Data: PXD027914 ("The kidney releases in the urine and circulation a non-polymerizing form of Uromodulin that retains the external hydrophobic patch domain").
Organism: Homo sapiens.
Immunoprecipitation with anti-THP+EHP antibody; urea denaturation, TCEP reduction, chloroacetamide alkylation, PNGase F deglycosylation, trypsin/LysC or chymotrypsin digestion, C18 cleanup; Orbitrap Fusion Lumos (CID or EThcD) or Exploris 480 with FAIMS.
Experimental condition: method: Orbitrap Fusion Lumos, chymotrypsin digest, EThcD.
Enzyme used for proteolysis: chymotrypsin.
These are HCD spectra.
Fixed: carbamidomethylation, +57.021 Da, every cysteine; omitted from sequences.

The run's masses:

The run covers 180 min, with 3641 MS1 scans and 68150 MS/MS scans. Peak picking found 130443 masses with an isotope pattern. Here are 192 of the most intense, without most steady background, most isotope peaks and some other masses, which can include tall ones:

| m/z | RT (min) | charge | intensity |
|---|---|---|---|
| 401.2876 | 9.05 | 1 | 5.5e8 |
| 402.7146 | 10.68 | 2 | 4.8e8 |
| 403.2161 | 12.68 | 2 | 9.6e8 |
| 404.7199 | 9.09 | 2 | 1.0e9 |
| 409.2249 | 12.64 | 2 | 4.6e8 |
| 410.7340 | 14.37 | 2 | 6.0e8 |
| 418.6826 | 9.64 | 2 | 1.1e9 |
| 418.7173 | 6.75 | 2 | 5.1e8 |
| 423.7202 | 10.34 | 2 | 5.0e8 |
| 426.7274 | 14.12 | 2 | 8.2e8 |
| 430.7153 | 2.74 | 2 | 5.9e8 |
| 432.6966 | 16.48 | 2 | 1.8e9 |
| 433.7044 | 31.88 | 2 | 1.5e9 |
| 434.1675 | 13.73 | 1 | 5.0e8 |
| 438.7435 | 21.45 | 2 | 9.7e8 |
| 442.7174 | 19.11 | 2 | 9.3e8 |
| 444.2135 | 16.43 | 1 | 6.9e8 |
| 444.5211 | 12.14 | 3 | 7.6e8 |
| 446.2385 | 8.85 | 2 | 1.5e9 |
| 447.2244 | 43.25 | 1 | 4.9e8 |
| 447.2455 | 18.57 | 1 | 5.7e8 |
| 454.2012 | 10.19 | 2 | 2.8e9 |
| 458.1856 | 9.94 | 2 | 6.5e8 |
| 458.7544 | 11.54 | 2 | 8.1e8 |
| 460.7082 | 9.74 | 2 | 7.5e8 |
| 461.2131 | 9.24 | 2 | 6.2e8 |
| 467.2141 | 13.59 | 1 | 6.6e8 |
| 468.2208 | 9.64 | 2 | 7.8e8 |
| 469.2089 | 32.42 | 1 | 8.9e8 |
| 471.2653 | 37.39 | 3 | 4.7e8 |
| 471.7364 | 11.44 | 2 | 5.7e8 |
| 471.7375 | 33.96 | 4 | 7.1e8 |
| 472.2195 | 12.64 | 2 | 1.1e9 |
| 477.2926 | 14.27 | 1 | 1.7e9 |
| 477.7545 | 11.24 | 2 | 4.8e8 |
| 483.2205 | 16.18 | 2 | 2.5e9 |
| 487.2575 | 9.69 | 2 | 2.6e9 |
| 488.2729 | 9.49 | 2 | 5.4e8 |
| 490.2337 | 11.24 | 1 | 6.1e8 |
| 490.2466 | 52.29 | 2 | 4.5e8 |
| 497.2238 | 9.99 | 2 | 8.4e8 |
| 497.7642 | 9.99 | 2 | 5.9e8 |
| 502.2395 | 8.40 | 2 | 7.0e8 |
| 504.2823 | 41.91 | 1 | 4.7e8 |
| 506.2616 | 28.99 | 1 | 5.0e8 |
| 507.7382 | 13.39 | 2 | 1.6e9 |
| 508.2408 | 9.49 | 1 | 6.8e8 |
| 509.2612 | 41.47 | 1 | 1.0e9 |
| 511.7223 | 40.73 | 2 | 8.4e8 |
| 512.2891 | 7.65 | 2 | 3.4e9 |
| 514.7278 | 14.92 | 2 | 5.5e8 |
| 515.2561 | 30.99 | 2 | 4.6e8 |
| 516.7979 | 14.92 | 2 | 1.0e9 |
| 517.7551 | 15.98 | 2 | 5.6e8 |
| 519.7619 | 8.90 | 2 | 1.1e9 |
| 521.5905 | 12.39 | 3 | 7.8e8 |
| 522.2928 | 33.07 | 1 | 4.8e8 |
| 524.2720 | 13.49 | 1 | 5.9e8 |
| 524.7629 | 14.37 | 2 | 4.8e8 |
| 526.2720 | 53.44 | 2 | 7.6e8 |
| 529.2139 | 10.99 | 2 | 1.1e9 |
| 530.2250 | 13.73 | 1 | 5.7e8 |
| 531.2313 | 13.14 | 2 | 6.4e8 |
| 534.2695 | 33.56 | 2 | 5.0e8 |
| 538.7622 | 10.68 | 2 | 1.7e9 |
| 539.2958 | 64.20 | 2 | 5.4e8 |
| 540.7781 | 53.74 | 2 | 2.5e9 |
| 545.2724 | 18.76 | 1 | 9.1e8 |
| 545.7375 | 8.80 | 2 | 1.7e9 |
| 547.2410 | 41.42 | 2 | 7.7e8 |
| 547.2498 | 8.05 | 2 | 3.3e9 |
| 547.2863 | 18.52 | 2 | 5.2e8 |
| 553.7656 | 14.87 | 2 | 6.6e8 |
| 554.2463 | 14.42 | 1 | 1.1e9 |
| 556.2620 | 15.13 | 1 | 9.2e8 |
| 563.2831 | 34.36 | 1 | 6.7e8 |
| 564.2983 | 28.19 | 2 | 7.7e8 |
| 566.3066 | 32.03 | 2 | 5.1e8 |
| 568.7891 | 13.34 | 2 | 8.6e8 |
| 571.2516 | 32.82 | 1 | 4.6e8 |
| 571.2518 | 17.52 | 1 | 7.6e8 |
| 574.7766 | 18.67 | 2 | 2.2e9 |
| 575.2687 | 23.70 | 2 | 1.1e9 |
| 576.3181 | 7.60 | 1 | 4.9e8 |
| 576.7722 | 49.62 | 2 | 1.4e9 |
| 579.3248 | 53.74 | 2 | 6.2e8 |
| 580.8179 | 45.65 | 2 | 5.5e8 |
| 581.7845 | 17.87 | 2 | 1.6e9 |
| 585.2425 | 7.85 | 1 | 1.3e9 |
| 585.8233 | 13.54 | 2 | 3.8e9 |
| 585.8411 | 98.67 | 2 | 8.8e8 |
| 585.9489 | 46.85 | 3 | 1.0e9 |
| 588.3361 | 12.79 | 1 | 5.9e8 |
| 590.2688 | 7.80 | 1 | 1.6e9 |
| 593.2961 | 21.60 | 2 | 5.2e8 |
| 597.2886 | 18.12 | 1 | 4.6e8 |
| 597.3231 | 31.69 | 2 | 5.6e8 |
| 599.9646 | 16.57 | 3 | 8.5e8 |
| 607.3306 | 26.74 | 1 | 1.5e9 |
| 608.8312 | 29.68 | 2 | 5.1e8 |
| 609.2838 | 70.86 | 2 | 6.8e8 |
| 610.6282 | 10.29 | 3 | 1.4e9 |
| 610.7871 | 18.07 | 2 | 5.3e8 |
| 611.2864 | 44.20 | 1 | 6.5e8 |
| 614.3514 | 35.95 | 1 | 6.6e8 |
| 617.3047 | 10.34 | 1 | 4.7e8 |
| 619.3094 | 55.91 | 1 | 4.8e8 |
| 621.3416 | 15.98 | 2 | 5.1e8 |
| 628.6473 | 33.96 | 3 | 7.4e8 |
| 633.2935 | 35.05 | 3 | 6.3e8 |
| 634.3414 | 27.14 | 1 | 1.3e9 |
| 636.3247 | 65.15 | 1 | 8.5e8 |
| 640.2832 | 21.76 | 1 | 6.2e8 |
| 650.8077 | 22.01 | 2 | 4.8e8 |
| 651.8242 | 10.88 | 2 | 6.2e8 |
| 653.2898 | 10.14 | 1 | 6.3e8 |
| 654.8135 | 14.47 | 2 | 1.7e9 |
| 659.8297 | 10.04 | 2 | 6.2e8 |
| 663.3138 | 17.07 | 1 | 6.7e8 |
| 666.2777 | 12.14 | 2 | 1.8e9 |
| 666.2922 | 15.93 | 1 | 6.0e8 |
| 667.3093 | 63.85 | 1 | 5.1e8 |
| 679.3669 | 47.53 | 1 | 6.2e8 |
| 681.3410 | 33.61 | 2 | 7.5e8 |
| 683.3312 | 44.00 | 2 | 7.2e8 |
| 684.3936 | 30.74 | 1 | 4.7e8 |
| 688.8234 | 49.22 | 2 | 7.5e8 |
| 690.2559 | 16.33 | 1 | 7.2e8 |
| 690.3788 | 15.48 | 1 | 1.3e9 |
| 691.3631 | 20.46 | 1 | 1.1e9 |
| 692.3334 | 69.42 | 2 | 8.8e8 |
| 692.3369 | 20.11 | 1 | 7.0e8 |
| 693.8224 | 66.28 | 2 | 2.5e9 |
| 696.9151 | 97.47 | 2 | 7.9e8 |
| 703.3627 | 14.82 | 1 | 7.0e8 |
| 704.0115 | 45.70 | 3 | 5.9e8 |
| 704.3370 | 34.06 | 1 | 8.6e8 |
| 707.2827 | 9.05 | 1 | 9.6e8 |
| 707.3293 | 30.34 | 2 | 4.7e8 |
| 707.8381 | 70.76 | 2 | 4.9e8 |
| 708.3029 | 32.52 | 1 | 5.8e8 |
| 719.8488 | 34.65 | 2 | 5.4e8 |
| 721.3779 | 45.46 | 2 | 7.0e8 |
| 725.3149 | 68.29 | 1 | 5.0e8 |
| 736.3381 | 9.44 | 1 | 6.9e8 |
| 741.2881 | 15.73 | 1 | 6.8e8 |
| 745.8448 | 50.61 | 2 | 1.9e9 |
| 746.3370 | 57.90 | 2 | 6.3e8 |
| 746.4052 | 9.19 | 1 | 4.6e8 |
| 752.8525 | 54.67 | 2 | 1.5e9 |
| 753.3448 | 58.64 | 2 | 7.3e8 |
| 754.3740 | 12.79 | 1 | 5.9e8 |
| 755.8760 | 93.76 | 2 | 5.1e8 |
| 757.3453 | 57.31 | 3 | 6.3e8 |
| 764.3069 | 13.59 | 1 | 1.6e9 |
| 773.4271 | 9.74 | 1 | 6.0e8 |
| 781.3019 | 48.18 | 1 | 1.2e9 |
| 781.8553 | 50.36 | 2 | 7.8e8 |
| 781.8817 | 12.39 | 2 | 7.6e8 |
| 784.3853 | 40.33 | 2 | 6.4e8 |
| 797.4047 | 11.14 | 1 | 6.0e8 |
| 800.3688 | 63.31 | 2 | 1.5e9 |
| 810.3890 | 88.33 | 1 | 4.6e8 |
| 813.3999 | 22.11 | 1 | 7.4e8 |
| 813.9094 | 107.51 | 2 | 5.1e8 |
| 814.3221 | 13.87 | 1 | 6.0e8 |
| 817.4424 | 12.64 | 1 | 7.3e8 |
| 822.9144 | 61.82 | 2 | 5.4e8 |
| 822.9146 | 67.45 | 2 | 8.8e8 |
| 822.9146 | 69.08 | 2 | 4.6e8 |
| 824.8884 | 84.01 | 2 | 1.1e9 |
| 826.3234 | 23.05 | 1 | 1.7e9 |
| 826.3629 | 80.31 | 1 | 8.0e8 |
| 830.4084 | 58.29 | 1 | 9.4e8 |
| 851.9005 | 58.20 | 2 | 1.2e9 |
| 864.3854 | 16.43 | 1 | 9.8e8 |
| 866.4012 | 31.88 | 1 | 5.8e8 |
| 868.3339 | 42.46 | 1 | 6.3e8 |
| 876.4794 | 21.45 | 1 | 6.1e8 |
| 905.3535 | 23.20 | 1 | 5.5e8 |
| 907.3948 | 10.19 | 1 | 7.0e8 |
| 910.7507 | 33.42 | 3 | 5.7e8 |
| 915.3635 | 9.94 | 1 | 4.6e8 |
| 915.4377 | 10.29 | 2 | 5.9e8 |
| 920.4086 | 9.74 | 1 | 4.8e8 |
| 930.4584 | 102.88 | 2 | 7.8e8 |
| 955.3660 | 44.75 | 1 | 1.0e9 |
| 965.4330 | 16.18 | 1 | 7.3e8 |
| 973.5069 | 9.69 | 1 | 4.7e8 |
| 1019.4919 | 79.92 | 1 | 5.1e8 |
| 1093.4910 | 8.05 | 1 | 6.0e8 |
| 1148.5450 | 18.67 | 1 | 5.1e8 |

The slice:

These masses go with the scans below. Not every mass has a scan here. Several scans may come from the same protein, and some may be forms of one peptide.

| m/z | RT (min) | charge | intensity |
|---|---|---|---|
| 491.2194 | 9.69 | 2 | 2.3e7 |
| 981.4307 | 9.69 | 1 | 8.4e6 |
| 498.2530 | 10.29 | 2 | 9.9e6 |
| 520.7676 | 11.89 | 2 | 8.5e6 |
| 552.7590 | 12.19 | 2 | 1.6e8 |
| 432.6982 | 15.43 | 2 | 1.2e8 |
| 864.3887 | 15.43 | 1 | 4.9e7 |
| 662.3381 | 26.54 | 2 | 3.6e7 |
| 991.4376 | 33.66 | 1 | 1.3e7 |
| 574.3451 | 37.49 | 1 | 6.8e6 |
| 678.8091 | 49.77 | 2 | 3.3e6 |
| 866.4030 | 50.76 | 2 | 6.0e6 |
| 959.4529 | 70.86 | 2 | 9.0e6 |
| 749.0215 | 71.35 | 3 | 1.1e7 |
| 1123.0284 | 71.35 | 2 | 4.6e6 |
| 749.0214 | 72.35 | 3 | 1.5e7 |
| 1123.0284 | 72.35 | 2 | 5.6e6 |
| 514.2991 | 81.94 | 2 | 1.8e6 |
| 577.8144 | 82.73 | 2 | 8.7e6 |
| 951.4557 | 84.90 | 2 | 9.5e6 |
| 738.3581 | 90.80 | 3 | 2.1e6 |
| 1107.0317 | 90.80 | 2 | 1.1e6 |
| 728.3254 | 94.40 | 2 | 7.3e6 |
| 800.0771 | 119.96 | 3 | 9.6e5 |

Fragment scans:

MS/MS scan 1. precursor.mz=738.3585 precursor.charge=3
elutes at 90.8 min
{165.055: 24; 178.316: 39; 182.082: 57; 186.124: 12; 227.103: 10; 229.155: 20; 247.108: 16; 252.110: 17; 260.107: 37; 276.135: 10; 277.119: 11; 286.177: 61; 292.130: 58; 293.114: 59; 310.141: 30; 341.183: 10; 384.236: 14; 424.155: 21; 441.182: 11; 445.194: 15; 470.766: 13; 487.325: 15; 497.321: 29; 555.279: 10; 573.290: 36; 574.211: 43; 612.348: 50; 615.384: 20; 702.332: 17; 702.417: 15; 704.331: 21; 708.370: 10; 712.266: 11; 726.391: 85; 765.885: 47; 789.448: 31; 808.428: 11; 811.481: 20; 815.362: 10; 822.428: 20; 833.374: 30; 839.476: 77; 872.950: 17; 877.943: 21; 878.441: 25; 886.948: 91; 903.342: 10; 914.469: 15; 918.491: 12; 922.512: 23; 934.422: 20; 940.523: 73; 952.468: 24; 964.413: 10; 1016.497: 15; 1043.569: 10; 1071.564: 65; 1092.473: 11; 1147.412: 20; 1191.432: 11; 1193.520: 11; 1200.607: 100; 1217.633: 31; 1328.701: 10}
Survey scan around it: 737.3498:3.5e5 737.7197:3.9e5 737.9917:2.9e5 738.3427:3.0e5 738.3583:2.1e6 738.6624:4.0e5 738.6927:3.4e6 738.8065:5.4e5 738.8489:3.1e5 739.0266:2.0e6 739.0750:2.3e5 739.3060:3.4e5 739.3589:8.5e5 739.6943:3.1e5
What it could be:
#1 RQVLDNLTMEKSDLEMQY 99%
Source protein: Keratin, type I cytoskeletal 9 (KRT9, P35527) (or a close relative), a common contaminant
Matched peaks:
ion	m/z
y1	182.08
MQ internal	260.11
y2-H2O	292.13
y2-NH3	293.11
y2	310.14
b3	384.24
y3-NH3	424.16
y3	441.18
SDLE internal	445.19
b8++	470.77
b4	497.32
b5	612.35
b12++	708.37
b6	726.39
b13++	765.89
a7	811.48
b14++	822.43
b7	839.48
b15-H2O++	877.94
b15-NH3++	878.44
b15++	886.95
b8-H2O	922.51
b8	940.52
b16++	952.47
b17++	1016.50
a9	1043.57
b9	1071.56
b10	1200.61
b11	1328.70

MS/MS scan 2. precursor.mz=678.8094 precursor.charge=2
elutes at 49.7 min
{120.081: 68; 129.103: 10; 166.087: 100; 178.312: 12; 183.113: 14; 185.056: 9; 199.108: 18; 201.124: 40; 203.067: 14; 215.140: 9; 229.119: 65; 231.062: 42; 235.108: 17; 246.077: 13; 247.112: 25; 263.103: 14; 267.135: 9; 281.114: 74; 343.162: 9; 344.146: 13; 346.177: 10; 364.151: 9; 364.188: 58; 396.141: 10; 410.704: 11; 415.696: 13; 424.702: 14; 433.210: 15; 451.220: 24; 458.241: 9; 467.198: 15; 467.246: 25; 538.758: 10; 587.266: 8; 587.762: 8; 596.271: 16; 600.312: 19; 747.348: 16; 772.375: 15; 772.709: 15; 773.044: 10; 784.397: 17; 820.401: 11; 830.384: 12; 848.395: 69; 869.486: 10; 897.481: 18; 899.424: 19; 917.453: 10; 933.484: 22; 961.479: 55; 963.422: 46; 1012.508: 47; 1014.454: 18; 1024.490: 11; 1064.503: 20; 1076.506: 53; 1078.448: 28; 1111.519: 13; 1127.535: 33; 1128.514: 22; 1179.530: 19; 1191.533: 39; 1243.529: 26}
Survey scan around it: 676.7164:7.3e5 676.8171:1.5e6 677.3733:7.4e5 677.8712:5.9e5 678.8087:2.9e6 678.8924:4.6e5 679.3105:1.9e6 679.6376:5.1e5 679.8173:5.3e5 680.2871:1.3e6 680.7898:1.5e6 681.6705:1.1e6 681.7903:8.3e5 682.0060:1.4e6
What it could be:
#1 IDNTRM(ox)TLDDF 99%
Source protein: Keratin, type I cytoskeletal 9 (KRT9, P35527) (or a close relative), a common contaminant
Matched peaks:
ion	m/z
immonium F	120.08
y1	166.09
a2	201.12
DD-CO internal	203.07
TL internal	215.14
b2	229.12
DD internal	231.06
y2-H2O	263.10
y2	281.11
b3	343.16
LDD internal	344.15
y3	396.14
b7-H2O++	415.70
b7++	424.70
b9++	538.76
b10-H2O++	587.27
b10-NH3++	587.76
b10++	596.27
b5	600.31
b6	747.35
b7-CH4SO	784.40
a7	820.40
b7-H2O	830.38
b7	848.40
b8-CH4SO	897.48
a8	933.48
b8	961.48
b9-CH4SO	1012.51
y8	1014.45
y9-CH4SO	1064.50
b9	1076.51
b10-CH4SO	1127.54
y10-CH4SO	1179.53
b10	1191.53
y10	1243.53

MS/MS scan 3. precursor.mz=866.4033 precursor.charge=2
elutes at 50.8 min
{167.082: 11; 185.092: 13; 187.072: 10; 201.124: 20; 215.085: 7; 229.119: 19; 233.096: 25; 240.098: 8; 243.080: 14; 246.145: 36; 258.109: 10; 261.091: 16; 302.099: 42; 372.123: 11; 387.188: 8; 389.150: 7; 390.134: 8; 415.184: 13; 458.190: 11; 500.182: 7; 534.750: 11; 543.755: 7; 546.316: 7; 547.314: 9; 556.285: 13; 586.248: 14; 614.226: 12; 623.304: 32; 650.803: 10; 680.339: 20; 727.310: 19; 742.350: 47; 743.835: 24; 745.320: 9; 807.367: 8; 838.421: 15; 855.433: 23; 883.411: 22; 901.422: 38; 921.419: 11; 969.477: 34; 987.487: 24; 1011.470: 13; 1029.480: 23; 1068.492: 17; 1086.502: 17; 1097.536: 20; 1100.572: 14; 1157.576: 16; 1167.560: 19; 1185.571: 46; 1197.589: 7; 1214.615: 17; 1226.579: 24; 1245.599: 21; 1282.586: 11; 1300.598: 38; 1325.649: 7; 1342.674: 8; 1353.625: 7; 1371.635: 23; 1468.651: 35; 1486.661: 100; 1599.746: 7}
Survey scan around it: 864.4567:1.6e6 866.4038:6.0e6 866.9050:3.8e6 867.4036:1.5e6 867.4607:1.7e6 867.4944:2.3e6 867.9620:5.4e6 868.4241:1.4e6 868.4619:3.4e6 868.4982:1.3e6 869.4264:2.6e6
What it could be:
#1 EMEQNLRQGVDADIN 99%
Source protein: Keratin, type I cytoskeletal 9 (KRT9, P35527) (or a close relative), a common contaminant
Matched peaks:
ion	m/z
DA internal	187.07
y2-NH3	229.12
a2	233.10
EQ-H2O internal	240.10
b2-H2O	243.08
y2	246.15
EQ internal	258.11
b2	261.09
DAD internal	302.10
b3-H2O	372.12
MEQ internal	389.15
b3	390.13
y4-NH3	415.18
b4-H2O	500.18
b9-H2O++	534.75
b9++	543.76
b5-H2O	614.23
b11++	650.80
b6-H2O	727.31
b13++	743.84
b6	745.32
b7-H2O	883.41
b7	901.42
y9-H2O	969.48
y9	987.49
b8-H2O	1011.47
b8	1029.48
b9-H2O	1068.49
b9	1086.50
y10	1100.57
a10	1157.58
b10-H2O	1167.56
b10	1185.57
y11-NH3	1197.59
y11	1214.62
b11-H2O	1282.59
b11	1300.60
y12-NH3	1325.65
y12	1342.67
b12-H2O	1353.63
b12	1371.64
b13-H2O	1468.65
b13	1486.66
b14	1599.75

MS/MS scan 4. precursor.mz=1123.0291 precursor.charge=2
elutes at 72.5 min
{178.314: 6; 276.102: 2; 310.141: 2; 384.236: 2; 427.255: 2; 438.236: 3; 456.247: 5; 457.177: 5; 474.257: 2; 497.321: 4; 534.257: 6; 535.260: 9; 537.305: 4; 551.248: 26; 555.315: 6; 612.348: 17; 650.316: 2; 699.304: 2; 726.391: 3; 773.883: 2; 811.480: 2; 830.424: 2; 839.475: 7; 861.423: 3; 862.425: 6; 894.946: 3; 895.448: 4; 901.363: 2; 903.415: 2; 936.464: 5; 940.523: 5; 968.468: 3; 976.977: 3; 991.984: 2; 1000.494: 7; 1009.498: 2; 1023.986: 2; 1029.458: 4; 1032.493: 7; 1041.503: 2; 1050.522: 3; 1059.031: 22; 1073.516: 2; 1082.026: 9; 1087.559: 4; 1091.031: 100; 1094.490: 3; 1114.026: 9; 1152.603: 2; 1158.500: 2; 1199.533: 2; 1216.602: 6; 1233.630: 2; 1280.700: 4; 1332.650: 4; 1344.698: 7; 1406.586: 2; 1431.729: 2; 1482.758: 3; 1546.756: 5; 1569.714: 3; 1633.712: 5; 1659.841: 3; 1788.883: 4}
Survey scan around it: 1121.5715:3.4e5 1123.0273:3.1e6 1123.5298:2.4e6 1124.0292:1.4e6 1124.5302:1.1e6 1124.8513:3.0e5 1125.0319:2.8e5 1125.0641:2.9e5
Relative to scan 1, this peptide measures about 31.99 Da heavier. Shared peaks include that scan's b3, b4, b5, b6, b7, b8 and y2. Moved by the same mass, divided by the ion's charge: that scan's b16++ to 968.47, b17++ to 1032.49.
What it could be:
#1 RQVLDNLTM(ox)EKSDLEM(ox)QY 99%
Source protein: Keratin, type I cytoskeletal 9 (KRT9, P35527) (or a close relative), a common contaminant
Matched peaks:
ion	m/z
y2	310.14
b3	384.24
QVLD internal	456.25
y3	457.18
b4	497.32
b5	612.35
y5	699.30
b6	726.39
b13++	773.88
a7	811.48
b14++	830.42
b7	839.48
b15++	894.95
b15++ isotope	895.45
y7	901.36
b8	940.52
b16++	968.47
b17-NH3++	1023.99
y8	1029.46
b17++	1032.49
b9	1087.56
precursor-CH4SO++	1091.03
precursor-H2O++	1114.03
b10-CH4SO	1152.60
y9	1158.50
b10	1216.60
b11-CH4SO	1280.70
b11	1344.70
y11	1406.59
b12	1431.73
b13-CH4SO	1482.76
b13	1546.76
y13-CH4SO	1569.71
y13	1633.71
b14	1659.84
b15	1788.88

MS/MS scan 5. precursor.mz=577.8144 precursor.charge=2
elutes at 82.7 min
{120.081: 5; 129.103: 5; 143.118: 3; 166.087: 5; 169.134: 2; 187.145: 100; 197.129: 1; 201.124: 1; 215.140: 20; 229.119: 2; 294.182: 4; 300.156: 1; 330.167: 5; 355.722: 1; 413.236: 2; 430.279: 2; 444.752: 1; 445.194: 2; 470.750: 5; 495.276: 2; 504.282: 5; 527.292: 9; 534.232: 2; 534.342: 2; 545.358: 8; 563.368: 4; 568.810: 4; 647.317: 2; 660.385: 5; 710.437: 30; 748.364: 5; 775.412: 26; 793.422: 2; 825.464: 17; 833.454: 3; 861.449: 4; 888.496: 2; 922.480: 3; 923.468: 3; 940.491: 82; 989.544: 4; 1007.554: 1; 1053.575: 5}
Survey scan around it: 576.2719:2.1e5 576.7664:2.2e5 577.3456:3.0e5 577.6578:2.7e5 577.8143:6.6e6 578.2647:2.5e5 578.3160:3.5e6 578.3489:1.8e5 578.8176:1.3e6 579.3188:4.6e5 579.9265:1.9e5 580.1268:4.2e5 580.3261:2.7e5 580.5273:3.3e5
What it could be:
#1 TLDDFRIKF 99%
Source protein: Keratin, type I cytoskeletal 9 (KRT9, P35527) (or a close relative), a common contaminant
Matched peaks:
ion	m/z
immonium F	120.08
y1	166.09
a2	187.15
b2-H2O	197.13
LD-CO internal	201.12
b2	215.14
LD internal	229.12
y2	294.18
b3	330.17
y5++	355.72
y6++	413.24
b4	445.19
y7++	470.75
b8++	495.28
y8++	527.29
DDFR internal	534.23
y4-H2O	545.36
y4	563.37
precursor-H2O++	568.81
y5	710.44
b6	748.36
y6	825.46
a7	833.45
b7	861.45
y7-H2O	922.48
y7-NH3	923.47
y7	940.49
b8	989.54
y8	1053.58

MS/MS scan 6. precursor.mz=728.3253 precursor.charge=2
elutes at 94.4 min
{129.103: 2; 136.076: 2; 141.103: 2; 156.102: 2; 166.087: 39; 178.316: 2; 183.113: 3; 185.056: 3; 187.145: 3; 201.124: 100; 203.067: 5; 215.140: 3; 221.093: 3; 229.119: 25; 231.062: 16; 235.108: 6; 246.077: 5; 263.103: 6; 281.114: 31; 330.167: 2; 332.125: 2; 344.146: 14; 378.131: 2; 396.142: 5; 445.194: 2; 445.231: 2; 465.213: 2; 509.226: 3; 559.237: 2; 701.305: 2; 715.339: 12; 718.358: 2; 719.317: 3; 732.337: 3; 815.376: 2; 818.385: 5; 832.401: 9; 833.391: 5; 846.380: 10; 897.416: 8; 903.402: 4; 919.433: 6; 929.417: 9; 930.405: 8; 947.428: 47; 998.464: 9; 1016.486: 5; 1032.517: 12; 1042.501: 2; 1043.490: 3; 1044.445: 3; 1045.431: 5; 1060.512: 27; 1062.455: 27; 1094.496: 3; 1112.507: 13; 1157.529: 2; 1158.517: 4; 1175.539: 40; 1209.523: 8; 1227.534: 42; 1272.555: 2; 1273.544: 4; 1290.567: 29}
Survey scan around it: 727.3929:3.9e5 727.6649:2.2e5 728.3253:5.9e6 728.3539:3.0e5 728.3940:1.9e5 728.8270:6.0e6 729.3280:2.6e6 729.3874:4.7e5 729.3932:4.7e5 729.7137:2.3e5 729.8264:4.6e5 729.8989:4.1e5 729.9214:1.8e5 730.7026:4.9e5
Compared with scan 2, the neutral mass is about 99.03 Da heavier. Shared peaks include scan 2's y1, y2 and y3. Moved by the same mass: that scan's b6 to 846.38 (b7 here), b7 to 947.43 (b8 here), b8 to 1060.51 (b9 here), b9 to 1175.54 (b10 here), b10 to 1290.57 (b11 here).
What it could be:
#1 DIDNTRMTLDDF 99%
Source protein: Keratin, type I cytoskeletal 9 (KRT9, P35527) (or a close relative), a common contaminant
Matched peaks:
ion	m/z
y1	166.09
TL-CO internal	187.15
a2	201.12
DD-CO internal	203.07
TL internal	215.14
b2	229.12
DD internal	231.06
y2-H2O	263.10
y2	281.11
TLD internal	330.17
b3	344.15
y3-H2O	378.13
y3	396.14
TLDD internal	445.19
b8-H2O++	465.21
y4	509.23
b5	559.24
b6	715.34
precursor-H2O++	719.32
a7	818.39
b7	846.38
y7	897.42
a8	919.43
b8-H2O	929.42
b8-NH3	930.41
b8	947.43
y8	998.46
a9	1032.52
b9-H2O	1042.50
b9-NH3	1043.49
b9	1060.51
y9-H2O	1094.50
y9	1112.51
b10-H2O	1157.53
b10-NH3	1158.52
b10	1175.54
y10-H2O	1209.52
y10	1227.53
b11-H2O	1272.56
b11-NH3	1273.54
b11	1290.57

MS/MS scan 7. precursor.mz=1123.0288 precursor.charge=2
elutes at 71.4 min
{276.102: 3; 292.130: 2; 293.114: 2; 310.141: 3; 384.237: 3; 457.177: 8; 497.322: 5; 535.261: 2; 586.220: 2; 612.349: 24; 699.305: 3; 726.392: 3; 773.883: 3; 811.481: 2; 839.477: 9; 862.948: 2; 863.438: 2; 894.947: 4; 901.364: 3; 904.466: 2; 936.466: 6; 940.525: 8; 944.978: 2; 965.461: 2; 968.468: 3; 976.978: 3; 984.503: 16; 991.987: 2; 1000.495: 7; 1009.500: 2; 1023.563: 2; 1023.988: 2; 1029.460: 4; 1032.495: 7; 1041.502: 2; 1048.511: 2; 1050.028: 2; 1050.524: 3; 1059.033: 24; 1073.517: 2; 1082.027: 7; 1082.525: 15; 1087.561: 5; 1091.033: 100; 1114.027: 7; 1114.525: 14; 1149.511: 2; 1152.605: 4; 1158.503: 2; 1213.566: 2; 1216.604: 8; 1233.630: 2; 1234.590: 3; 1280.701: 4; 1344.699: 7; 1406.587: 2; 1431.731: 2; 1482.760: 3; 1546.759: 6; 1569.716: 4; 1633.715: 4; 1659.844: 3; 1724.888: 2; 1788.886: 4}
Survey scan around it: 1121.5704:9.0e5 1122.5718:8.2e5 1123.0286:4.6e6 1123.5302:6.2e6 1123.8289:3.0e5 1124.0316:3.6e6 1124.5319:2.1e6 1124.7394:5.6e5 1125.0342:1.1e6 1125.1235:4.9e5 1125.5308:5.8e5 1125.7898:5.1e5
The same precursor as scan 4. The peaks in common include scan 4's y2, y3, y5, y7, y8, y9, y11 and y13.
What it could be:
#1 RQVLDNLTM(ox)EKSDLEM(ox)QY 99%
Source protein: Keratin, type I cytoskeletal 9 (KRT9, P35527) (or a close relative), a common contaminant
Matched peaks:
ion	m/z
y2-H2O	292.13
y2-NH3	293.11
y2	310.14
b3	384.24
y3	457.18
b4	497.32
y4	586.22
b5	612.35
y5	699.31
b6	726.39
b13++	773.88
a7	811.48
b7	839.48
b15++	894.95
y7	901.36
b8	940.53
y8-CH4SO	965.46
b16++	968.47
b9-CH4SO	1023.56
b17-NH3++	1023.99
y8	1029.46
b17++	1032.50
b9	1087.56
precursor-CH4SO++	1091.03
precursor-H2O++	1114.03
precursor-NH3++	1114.53
b10-CH4SO	1152.61
y9	1158.50
b10	1216.60
b11-CH4SO	1280.70
b11	1344.70
y11	1406.59
b12	1431.73
b13-CH4SO	1482.76
b13	1546.76
y13-CH4SO	1569.72
y13	1633.72
b14	1659.84
b15-CH4SO	1724.89
b15	1788.89

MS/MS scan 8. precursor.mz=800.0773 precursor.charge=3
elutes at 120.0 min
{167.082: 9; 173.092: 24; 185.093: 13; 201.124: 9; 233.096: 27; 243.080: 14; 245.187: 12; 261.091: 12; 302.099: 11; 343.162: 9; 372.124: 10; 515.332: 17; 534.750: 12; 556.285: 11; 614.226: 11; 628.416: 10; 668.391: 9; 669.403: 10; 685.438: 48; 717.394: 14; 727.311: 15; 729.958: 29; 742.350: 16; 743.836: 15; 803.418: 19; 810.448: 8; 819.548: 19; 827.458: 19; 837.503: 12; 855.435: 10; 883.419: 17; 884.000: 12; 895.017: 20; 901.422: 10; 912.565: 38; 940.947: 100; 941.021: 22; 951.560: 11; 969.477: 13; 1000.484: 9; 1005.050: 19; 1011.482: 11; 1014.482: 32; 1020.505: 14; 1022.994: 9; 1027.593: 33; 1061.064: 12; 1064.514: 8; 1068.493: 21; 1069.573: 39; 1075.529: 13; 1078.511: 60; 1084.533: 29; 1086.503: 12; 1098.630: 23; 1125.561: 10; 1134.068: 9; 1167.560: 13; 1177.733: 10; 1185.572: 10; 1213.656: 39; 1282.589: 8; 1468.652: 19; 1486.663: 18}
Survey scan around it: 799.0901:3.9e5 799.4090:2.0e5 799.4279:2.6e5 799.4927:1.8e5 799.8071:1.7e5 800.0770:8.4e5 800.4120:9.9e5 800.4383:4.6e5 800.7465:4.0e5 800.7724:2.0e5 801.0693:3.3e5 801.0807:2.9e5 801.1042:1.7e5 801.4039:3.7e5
Relative to scan 3, the neutral mass is about 666.42 Da heavier. The peaks in common include that scan's b2, b7, b9, b10, b13 and b13++. Shifted by that mass: scan 3's y2 to 912.57 (y8 here).
What it could be:
#1 EMEQNLRQGVDADINGLRQVL 99%
Source protein: Keratin, type I cytoskeletal 9 (KRT9, P35527) (or a close relative), a common contaminant
Matched peaks:
ion	m/z
a2	233.10
b2-H2O	243.08
b2	261.09
DAD internal	302.10
DIN internal	343.16
b3-H2O	372.12
y4	515.33
b9-H2O++	534.75
b5-H2O	614.23
y5	628.42
y6	685.44
b6-H2O	727.31
b13++	743.84
y15++	827.46
b7-H2O	883.42
y16++	884.00
b7	901.42
y8	912.57
y17++	941.02
y18++	1005.05
b18++	1020.51
y9	1027.59
y19-NH3++	1061.06
b9-H2O	1068.49
y19++	1069.57
b19-H2O++	1075.53
b19++	1084.53
b9	1086.50
y10	1098.63
b20-NH3++	1125.56
b20++	1134.07
b10-H2O	1167.56
b10	1185.57
y11	1213.66
b11-H2O	1282.59
b13-H2O	1468.65
b13	1486.66

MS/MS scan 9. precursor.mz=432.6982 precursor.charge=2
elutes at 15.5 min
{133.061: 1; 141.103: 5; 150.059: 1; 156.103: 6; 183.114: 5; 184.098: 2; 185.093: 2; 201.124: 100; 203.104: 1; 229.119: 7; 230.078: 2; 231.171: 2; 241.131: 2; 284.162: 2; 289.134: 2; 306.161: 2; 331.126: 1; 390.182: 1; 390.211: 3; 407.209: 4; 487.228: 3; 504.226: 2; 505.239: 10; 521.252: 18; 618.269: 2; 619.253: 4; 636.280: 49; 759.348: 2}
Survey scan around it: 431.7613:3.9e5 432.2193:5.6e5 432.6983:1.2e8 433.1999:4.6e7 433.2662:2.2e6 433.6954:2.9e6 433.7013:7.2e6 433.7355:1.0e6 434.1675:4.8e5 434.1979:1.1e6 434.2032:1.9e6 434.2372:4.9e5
Relative to scan 6, this peptide measures about 591.25 Da lighter. Shared peaks include that scan's b2. Moved by the same mass: scan 6's y7 to 306.16 (y2 here), y8 to 407.21 (y3 here), y9 to 521.25 (y4 here), y10 to 636.28 (y5 here).
What it could be:
#1 DIDNTRM 99%
Source protein: Keratin, type I cytoskeletal 9 (KRT9, P35527) (or a close relative), a common contaminant
Matched peaks:
ion	m/z
y1	150.06
a2	201.12
b2	229.12
DN internal	230.08
y2-NH3	289.13
y2	306.16
DNT internal	331.13
y3-NH3	390.18
y3	407.21
DNTR internal	487.23
y4-NH3	504.23
y4	521.25
y5-H2O	618.27
y5-NH3	619.25
y5	636.28

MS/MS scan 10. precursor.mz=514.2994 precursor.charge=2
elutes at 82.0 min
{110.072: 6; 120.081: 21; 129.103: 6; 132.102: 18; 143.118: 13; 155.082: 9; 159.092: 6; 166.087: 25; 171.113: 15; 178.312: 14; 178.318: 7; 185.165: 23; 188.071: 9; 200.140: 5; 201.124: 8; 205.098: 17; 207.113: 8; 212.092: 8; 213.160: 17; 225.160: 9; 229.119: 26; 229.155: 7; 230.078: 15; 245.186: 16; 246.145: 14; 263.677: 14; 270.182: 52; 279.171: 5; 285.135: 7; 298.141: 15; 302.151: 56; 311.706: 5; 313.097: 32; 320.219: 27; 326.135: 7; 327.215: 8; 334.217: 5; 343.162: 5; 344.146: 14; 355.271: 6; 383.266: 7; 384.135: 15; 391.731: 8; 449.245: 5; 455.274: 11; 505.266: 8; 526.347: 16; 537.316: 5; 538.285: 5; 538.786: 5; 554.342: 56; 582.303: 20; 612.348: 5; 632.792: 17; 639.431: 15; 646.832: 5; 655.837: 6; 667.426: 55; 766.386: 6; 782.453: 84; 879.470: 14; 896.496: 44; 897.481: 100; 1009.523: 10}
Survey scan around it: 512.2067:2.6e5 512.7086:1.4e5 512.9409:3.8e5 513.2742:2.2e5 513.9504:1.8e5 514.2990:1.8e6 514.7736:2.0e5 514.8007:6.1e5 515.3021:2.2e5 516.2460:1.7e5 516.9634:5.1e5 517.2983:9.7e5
What it could be:
#1 GLRQVLDNL 99%
Source protein: Keratin, type I cytoskeletal 9 (KRT9, P35527) (or a close relative), a common contaminant
Matched peaks:
ion	m/z
y1	132.10
a2	143.12
b2	171.11
y2-NH3	229.12
y2	246.15
b3	327.22
b6++	334.22
y3-H2O	343.16
y3-NH3	344.15
b7++	391.73
b4	455.27
a5	526.35
b5-NH3	537.32
b5	554.34
a6	639.43
b6	667.43
b7	782.45
b8-NH3	879.47
b8	896.50

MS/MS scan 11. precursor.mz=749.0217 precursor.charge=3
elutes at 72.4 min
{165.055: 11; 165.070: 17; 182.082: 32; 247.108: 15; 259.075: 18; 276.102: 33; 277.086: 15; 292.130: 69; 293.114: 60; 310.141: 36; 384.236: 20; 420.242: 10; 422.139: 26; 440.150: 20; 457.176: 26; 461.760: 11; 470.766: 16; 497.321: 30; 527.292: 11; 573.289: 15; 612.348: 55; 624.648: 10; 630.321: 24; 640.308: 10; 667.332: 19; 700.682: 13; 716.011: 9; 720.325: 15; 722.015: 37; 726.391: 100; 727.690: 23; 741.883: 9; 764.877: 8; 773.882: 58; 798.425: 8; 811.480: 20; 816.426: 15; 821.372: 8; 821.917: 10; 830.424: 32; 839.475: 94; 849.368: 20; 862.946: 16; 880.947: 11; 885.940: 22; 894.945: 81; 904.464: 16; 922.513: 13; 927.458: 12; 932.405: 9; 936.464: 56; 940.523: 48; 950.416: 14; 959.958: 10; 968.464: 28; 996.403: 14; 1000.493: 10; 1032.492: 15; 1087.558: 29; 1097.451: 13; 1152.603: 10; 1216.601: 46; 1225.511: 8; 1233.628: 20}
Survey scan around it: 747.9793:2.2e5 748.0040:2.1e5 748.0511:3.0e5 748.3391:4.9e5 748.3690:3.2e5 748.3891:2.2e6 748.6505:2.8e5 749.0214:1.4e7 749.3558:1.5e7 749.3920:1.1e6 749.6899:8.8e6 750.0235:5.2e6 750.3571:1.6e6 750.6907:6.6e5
Same neutral mass as scan 7, at another charge. The peaks in common include scan 7's b9, b10, b13++, b15++, b16++, b17++, y2 and y3.
What it could be:
#1 RQVLDNLTM(ox)EKSDLEM(ox)QY 99%
Source protein: Keratin, type I cytoskeletal 9 (KRT9, P35527) (or a close relative), a common contaminant
Matched peaks:
ion	m/z
y1	182.08
M(ox)E-H2O internal	259.08
M(ox)Q internal	276.10
M(ox)E internal	277.09
y2-H2O	292.13
y2-NH3	293.11
y2	310.14
b3	384.24
b7++	420.24
y3-NH3	440.15
y3	457.18
b8-H2O++	461.76
b8++	470.77
b4	497.32
b5	612.35
b6	726.39
precursor-CH4SO+++	727.69
b13-H2O++	764.88
b13++	773.88
a7	811.48
b14-NH3++	821.92
b14++	830.42
b7	839.48
b15-H2O++	885.94
b15++	894.95
b8-H2O	922.51
b8	940.52
b16-NH3++	959.96
b16++	968.46
b17++	1032.49
b9	1087.56
b10-CH4SO	1152.60
b10	1216.60

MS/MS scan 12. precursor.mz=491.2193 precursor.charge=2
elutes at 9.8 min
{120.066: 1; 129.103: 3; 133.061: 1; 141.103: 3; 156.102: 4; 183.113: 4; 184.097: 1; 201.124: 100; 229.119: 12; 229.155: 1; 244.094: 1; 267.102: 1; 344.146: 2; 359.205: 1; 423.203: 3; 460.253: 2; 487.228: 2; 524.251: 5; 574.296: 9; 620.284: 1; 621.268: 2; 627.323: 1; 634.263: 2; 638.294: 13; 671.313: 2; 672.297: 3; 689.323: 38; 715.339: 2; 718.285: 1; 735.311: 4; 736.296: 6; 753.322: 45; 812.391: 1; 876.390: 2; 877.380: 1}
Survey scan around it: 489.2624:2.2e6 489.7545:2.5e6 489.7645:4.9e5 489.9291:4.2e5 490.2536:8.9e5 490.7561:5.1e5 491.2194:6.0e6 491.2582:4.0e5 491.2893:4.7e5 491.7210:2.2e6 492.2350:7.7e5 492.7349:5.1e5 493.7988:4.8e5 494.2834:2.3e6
Compared with scan 9, the neutral mass is about 117.04 Da heavier. The peaks in common include that scan's b2. Shifted by that mass: scan 9's y1 to 267.10 (y2 here), y2 to 423.20 (y3 here), y3 to 524.25 (y4 here), y4 to 638.29 (y5 here), y5 to 753.32 (y6 here).
What it could be:
#1 DIDNTRM(ox)T 99%
Source protein: Keratin, type I cytoskeletal 9 (KRT9, P35527) (or a close relative), a common contaminant
Matched peaks:
ion	m/z
y1	120.07
a2	201.12
b2	229.12
y2	267.10
b3	344.15
y3-CH4SO	359.21
y3	423.20
y4-CH4SO	460.25
DNTR internal	487.23
y4	524.25
y5-CH4SO	574.30
y5-H2O	620.28
y5-NH3	621.27
y5	638.29
y6-CH4SO	689.32
b6	715.34
y6-H2O	735.31
y6-NH3	736.30
y6	753.32

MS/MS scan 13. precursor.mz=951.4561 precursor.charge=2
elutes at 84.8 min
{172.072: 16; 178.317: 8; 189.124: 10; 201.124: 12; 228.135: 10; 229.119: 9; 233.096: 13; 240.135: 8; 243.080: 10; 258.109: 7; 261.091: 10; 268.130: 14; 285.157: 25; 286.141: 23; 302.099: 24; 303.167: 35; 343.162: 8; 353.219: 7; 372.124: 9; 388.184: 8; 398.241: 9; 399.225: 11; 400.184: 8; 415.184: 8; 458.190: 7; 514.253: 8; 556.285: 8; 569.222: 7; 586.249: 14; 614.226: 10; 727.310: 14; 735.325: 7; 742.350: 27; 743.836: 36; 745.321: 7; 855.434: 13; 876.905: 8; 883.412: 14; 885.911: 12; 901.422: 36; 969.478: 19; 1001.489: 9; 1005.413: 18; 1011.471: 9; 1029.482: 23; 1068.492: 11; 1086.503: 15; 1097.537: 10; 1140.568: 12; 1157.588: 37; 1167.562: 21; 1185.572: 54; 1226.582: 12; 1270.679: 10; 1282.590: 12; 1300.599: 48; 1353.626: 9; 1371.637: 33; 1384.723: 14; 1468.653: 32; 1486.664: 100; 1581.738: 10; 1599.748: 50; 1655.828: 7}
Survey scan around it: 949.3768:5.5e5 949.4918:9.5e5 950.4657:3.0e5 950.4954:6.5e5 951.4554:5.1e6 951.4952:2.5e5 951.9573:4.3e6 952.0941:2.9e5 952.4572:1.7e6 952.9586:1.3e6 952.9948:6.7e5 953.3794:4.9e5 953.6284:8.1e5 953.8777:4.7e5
Against scan 3, the neutral mass is about 170.11 Da heavier. The peaks in common include that scan's b8, b9, b10, b11, b12, b13, b13++ and b14. Shifted by that mass: that scan's y9 to 1157.59 (y11 here), y10 to 1270.68 (y12 here), y11 to 1384.72 (y13 here).
What it could be:
#1 EMEQNLRQGVDADINGL 99%
Source protein: Keratin, type I cytoskeletal 9 (KRT9, P35527) (or a close relative), a common contaminant
Matched peaks:
ion	m/z
NG internal	172.07
y2	189.12
DI-CO internal	201.12
NL internal	228.14
DI internal	229.12
a2	233.10
b2-H2O	243.08
EQ internal	258.11
b2	261.09
y3-H2O	285.16
y3-NH3	286.14
DAD internal	302.10
y3	303.17
DIN internal	343.16
b3-H2O	372.12
y4-H2O	398.24
y4-NH3	399.23
QGVD internal	400.18
DADI internal	415.18
y5-NH3	514.25
b5-H2O	614.23
b6-H2O	727.31
b13-NH3++	735.33
b13++	743.84
b6	745.32
b16-H2O++	876.91
b7-H2O	883.41
b16++	885.91
b7	901.42
y10	1001.49
b8-H2O	1011.47
b8	1029.48
b9-H2O	1068.49
b9	1086.50
y11-NH3	1140.57
y11	1157.59
b10-H2O	1167.56
b10	1185.57
y12	1270.68
b11-H2O	1282.59
b11	1300.60
b12-H2O	1353.63
b12	1371.64
y13	1384.72
b13-H2O	1468.65
b13	1486.66
b14-H2O	1581.74
b14	1599.75

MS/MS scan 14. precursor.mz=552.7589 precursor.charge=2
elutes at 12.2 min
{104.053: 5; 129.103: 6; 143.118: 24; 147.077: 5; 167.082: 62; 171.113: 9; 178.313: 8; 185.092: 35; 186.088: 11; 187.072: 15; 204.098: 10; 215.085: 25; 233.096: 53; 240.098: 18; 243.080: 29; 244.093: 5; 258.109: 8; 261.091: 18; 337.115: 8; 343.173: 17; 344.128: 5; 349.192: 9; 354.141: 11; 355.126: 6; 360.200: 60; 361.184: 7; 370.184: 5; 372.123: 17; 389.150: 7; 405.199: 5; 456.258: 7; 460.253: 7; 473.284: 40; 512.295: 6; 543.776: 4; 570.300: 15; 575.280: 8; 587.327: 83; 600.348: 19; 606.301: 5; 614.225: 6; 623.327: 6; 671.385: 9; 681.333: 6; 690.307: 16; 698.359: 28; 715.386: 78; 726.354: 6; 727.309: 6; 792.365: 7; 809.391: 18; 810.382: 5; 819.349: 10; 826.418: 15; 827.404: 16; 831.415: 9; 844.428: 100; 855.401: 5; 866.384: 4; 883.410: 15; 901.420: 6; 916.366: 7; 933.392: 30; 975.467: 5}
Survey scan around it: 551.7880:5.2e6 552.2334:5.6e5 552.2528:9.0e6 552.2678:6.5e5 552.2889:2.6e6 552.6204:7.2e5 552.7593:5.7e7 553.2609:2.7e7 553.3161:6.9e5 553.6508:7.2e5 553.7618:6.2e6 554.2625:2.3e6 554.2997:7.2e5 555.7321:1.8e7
Against scan 3, this peptide measures about 627.29 Da lighter. Shared peaks include scan 3's b2 and b7. Shifted by that mass: that scan's y9 to 360.20 (y3 here), y10 to 473.28 (y4 here), y11 to 587.33 (y5 here), y12 to 715.39 (y6 here).
What it could be:
#1 EMEQNLRQG 99%
Source protein: Keratin, type I cytoskeletal 9 (KRT9, P35527) (or a close relative), a common contaminant
Matched peaks:
ion	m/z
immonium M	104.05
y2-H2O	186.09
y2-NH3	187.07
y2	204.10
a2	233.10
EQ-H2O internal	240.10
b2-H2O	243.08
EQ internal	258.11
b2	261.09
y3-NH3	343.17
y3	360.20
b3-H2O	372.12
MEQ internal	389.15
y4-NH3	456.26
y4	473.28
QNLR internal	512.30
y5-NH3	570.30
y5	587.33
b5-H2O	614.23
y6-NH3	698.36
y6	715.39
b6-H2O	727.31
y7-H2O	826.42
y7-NH3	827.40
y7	844.43
b7-H2O	883.41
b7	901.42
y8	975.47

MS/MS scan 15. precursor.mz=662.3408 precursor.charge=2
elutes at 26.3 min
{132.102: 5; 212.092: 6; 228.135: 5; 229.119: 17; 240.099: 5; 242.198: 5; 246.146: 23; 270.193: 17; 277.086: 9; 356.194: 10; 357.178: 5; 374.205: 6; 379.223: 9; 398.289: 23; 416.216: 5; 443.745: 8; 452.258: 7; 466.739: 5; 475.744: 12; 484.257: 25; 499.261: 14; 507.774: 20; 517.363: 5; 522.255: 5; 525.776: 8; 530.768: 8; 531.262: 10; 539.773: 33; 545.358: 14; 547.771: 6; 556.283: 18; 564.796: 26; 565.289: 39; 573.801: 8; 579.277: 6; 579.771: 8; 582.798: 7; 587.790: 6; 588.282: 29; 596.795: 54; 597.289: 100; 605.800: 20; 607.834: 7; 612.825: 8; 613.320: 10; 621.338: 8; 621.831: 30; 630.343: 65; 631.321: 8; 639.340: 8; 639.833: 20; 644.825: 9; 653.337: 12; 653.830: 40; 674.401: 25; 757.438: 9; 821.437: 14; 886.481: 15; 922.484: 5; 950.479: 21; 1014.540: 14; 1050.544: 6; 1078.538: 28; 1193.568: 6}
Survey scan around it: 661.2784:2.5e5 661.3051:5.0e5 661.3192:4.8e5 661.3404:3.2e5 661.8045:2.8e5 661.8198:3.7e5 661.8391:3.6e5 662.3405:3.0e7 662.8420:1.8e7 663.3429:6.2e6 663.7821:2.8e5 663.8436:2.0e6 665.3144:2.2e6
What it could be:
#1 RIKFEM(ox)EQNL 99%
Source protein: Keratin, type I cytoskeletal 9 (KRT9, P35527) (or a close relative), a common contaminant
Matched peaks:
ion	m/z
y1	132.10
y2-H2O	228.14
y2-NH3	229.12
a2	242.20
y2	246.15
b2	270.19
EM(ox) internal	277.09
y3-H2O	356.19
y3-NH3	357.18
y3	374.21
b3	398.29
b7-H2O++	466.74
b7++	475.74
a4	517.36
b8-H2O++	530.77
b8-NH3++	531.26
b8++	539.77
b4	545.36
b9-H2O++	587.79
b9-NH3++	588.28
b9++	596.80
precursor-CH4SO++	630.34
precursor-H2O++	653.34
precursor-NH3++	653.83
b5	674.40
b6-CH4SO	757.44
b6	821.44
b7-CH4SO	886.48
a7	922.48
b7	950.48
b8-CH4SO	1014.54
a8	1050.54
b8	1078.54

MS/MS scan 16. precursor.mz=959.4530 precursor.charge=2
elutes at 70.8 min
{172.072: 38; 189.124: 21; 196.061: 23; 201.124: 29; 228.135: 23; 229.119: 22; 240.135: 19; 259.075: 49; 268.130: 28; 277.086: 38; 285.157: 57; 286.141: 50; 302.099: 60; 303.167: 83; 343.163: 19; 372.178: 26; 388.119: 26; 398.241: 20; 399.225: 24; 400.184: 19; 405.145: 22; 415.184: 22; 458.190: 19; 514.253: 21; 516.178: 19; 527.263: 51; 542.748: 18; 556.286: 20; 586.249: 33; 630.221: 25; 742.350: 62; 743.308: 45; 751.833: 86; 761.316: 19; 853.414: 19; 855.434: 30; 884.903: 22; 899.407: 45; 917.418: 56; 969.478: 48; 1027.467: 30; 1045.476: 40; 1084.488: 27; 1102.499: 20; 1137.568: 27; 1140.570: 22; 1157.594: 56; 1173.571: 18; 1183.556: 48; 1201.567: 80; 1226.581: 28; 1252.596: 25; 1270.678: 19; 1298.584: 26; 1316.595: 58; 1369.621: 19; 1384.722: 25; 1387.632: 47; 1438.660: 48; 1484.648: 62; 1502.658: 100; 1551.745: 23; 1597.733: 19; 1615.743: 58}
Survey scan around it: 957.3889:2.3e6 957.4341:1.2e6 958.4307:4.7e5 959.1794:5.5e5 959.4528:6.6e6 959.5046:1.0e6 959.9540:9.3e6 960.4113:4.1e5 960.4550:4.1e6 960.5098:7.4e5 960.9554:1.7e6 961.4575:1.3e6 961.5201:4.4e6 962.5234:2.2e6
Against scan 13, this peptide measures about 15.99 Da heavier. Recurring here: that scan's y2, y3, y11, y12 and y13. Moved by the same mass: scan 13's b2 to 277.09, b6 to 761.32, b7 to 917.42, b8 to 1045.48, b9 to 1102.50.
What it could be:
#1 EM(ox)EQNLRQGVDADINGL 99%
Source protein: Keratin, type I cytoskeletal 9 (KRT9, P35527) (or a close relative), a common contaminant
Matched peaks:
ion	m/z
NG internal	172.07
y2	189.12
DI-CO internal	201.12
NL internal	228.14
DI internal	229.12
b2-H2O	259.08
b2	277.09
y3-H2O	285.16
y3-NH3	286.14
DAD internal	302.10
y3	303.17
DIN internal	343.16
b3-H2O	388.12
y4-H2O	398.24
y4-NH3	399.23
QGVD internal	400.18
M(ox)EQ internal	405.15
DADI internal	415.18
y5-NH3	514.25
b4-H2O	516.18
b9-H2O++	542.75
b5-H2O	630.22
b6-H2O	743.31
b13++	751.83
b6	761.32
b7-CH4SO	853.41
b16-H2O++	884.90
b7-H2O	899.41
b7	917.42
b8-H2O	1027.47
b8	1045.48
b9-H2O	1084.49
b9	1102.50
b10-CH4SO	1137.57
y11-NH3	1140.57
y11	1157.59
a10	1173.57
b10-H2O	1183.56
b10	1201.57
b11-CH4SO	1252.60
y12	1270.68
b11-H2O	1298.58
b11	1316.60
b12-H2O	1369.62
y13	1384.72
b12	1387.63
b13-CH4SO	1438.66
b13-H2O	1484.65
b13	1502.66
b14-CH4SO	1551.75
b14-H2O	1597.73
b14	1615.74

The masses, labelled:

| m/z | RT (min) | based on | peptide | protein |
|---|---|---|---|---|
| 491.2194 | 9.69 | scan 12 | DIDNTRM(ox)T | KRT9 (or a close relative), a contaminant |
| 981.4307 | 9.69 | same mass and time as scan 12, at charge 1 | DIDNTRM(ox)T | KRT9 (or a close relative), a contaminant |
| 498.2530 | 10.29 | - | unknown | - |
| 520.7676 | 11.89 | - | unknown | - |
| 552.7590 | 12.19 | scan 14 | EMEQNLRQG | KRT9 (or a close relative), a contaminant |
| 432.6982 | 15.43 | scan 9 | DIDNTRM | KRT9 (or a close relative), a contaminant |
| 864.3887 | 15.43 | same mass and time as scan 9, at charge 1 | DIDNTRM | KRT9 (or a close relative), a contaminant |
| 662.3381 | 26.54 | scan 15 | RIKFEM(ox)EQNL | KRT9 (or a close relative), a contaminant |
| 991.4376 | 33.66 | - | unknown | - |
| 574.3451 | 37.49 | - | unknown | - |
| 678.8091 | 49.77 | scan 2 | IDNTRM(ox)TLDDF | KRT9 (or a close relative), a contaminant |
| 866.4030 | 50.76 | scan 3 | EMEQNLRQGVDADIN | KRT9 (or a close relative), a contaminant |
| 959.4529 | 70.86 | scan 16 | EM(ox)EQNLRQGVDADINGL | KRT9 (or a close relative), a contaminant |
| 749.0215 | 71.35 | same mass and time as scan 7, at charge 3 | RQVLDNLTM(ox)EKSDLEM(ox)QY | KRT9 (or a close relative), a contaminant |
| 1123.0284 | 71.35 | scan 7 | RQVLDNLTM(ox)EKSDLEM(ox)QY | KRT9 (or a close relative), a contaminant |
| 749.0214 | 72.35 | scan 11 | RQVLDNLTM(ox)EKSDLEM(ox)QY | KRT9 (or a close relative), a contaminant |
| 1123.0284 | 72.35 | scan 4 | RQVLDNLTM(ox)EKSDLEM(ox)QY | KRT9 (or a close relative), a contaminant |
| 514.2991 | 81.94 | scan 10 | GLRQVLDNL | KRT9 (or a close relative), a contaminant |
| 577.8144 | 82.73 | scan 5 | TLDDFRIKF | KRT9 (or a close relative), a contaminant |
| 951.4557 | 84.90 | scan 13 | EMEQNLRQGVDADINGL | KRT9 (or a close relative), a contaminant |
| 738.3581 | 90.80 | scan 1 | RQVLDNLTMEKSDLEMQY | KRT9 (or a close relative), a contaminant |
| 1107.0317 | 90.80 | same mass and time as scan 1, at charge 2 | RQVLDNLTMEKSDLEMQY | KRT9 (or a close relative), a contaminant |
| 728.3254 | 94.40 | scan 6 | DIDNTRMTLDDF | KRT9 (or a close relative), a contaminant |
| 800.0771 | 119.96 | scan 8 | EMEQNLRQGVDADINGLRQVL | KRT9 (or a close relative), a contaminant |

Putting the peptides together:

- Scans 1, 2, 3, 4, 5, 6, 7, 8, 9, 10, 11, 12, 13, 14, 15 and 16: 12 peptides of Keratin, type I cytoskeletal 9 (KRT9, P35527), a common contaminant. These scans cover residues 228-278 of its 623 residues.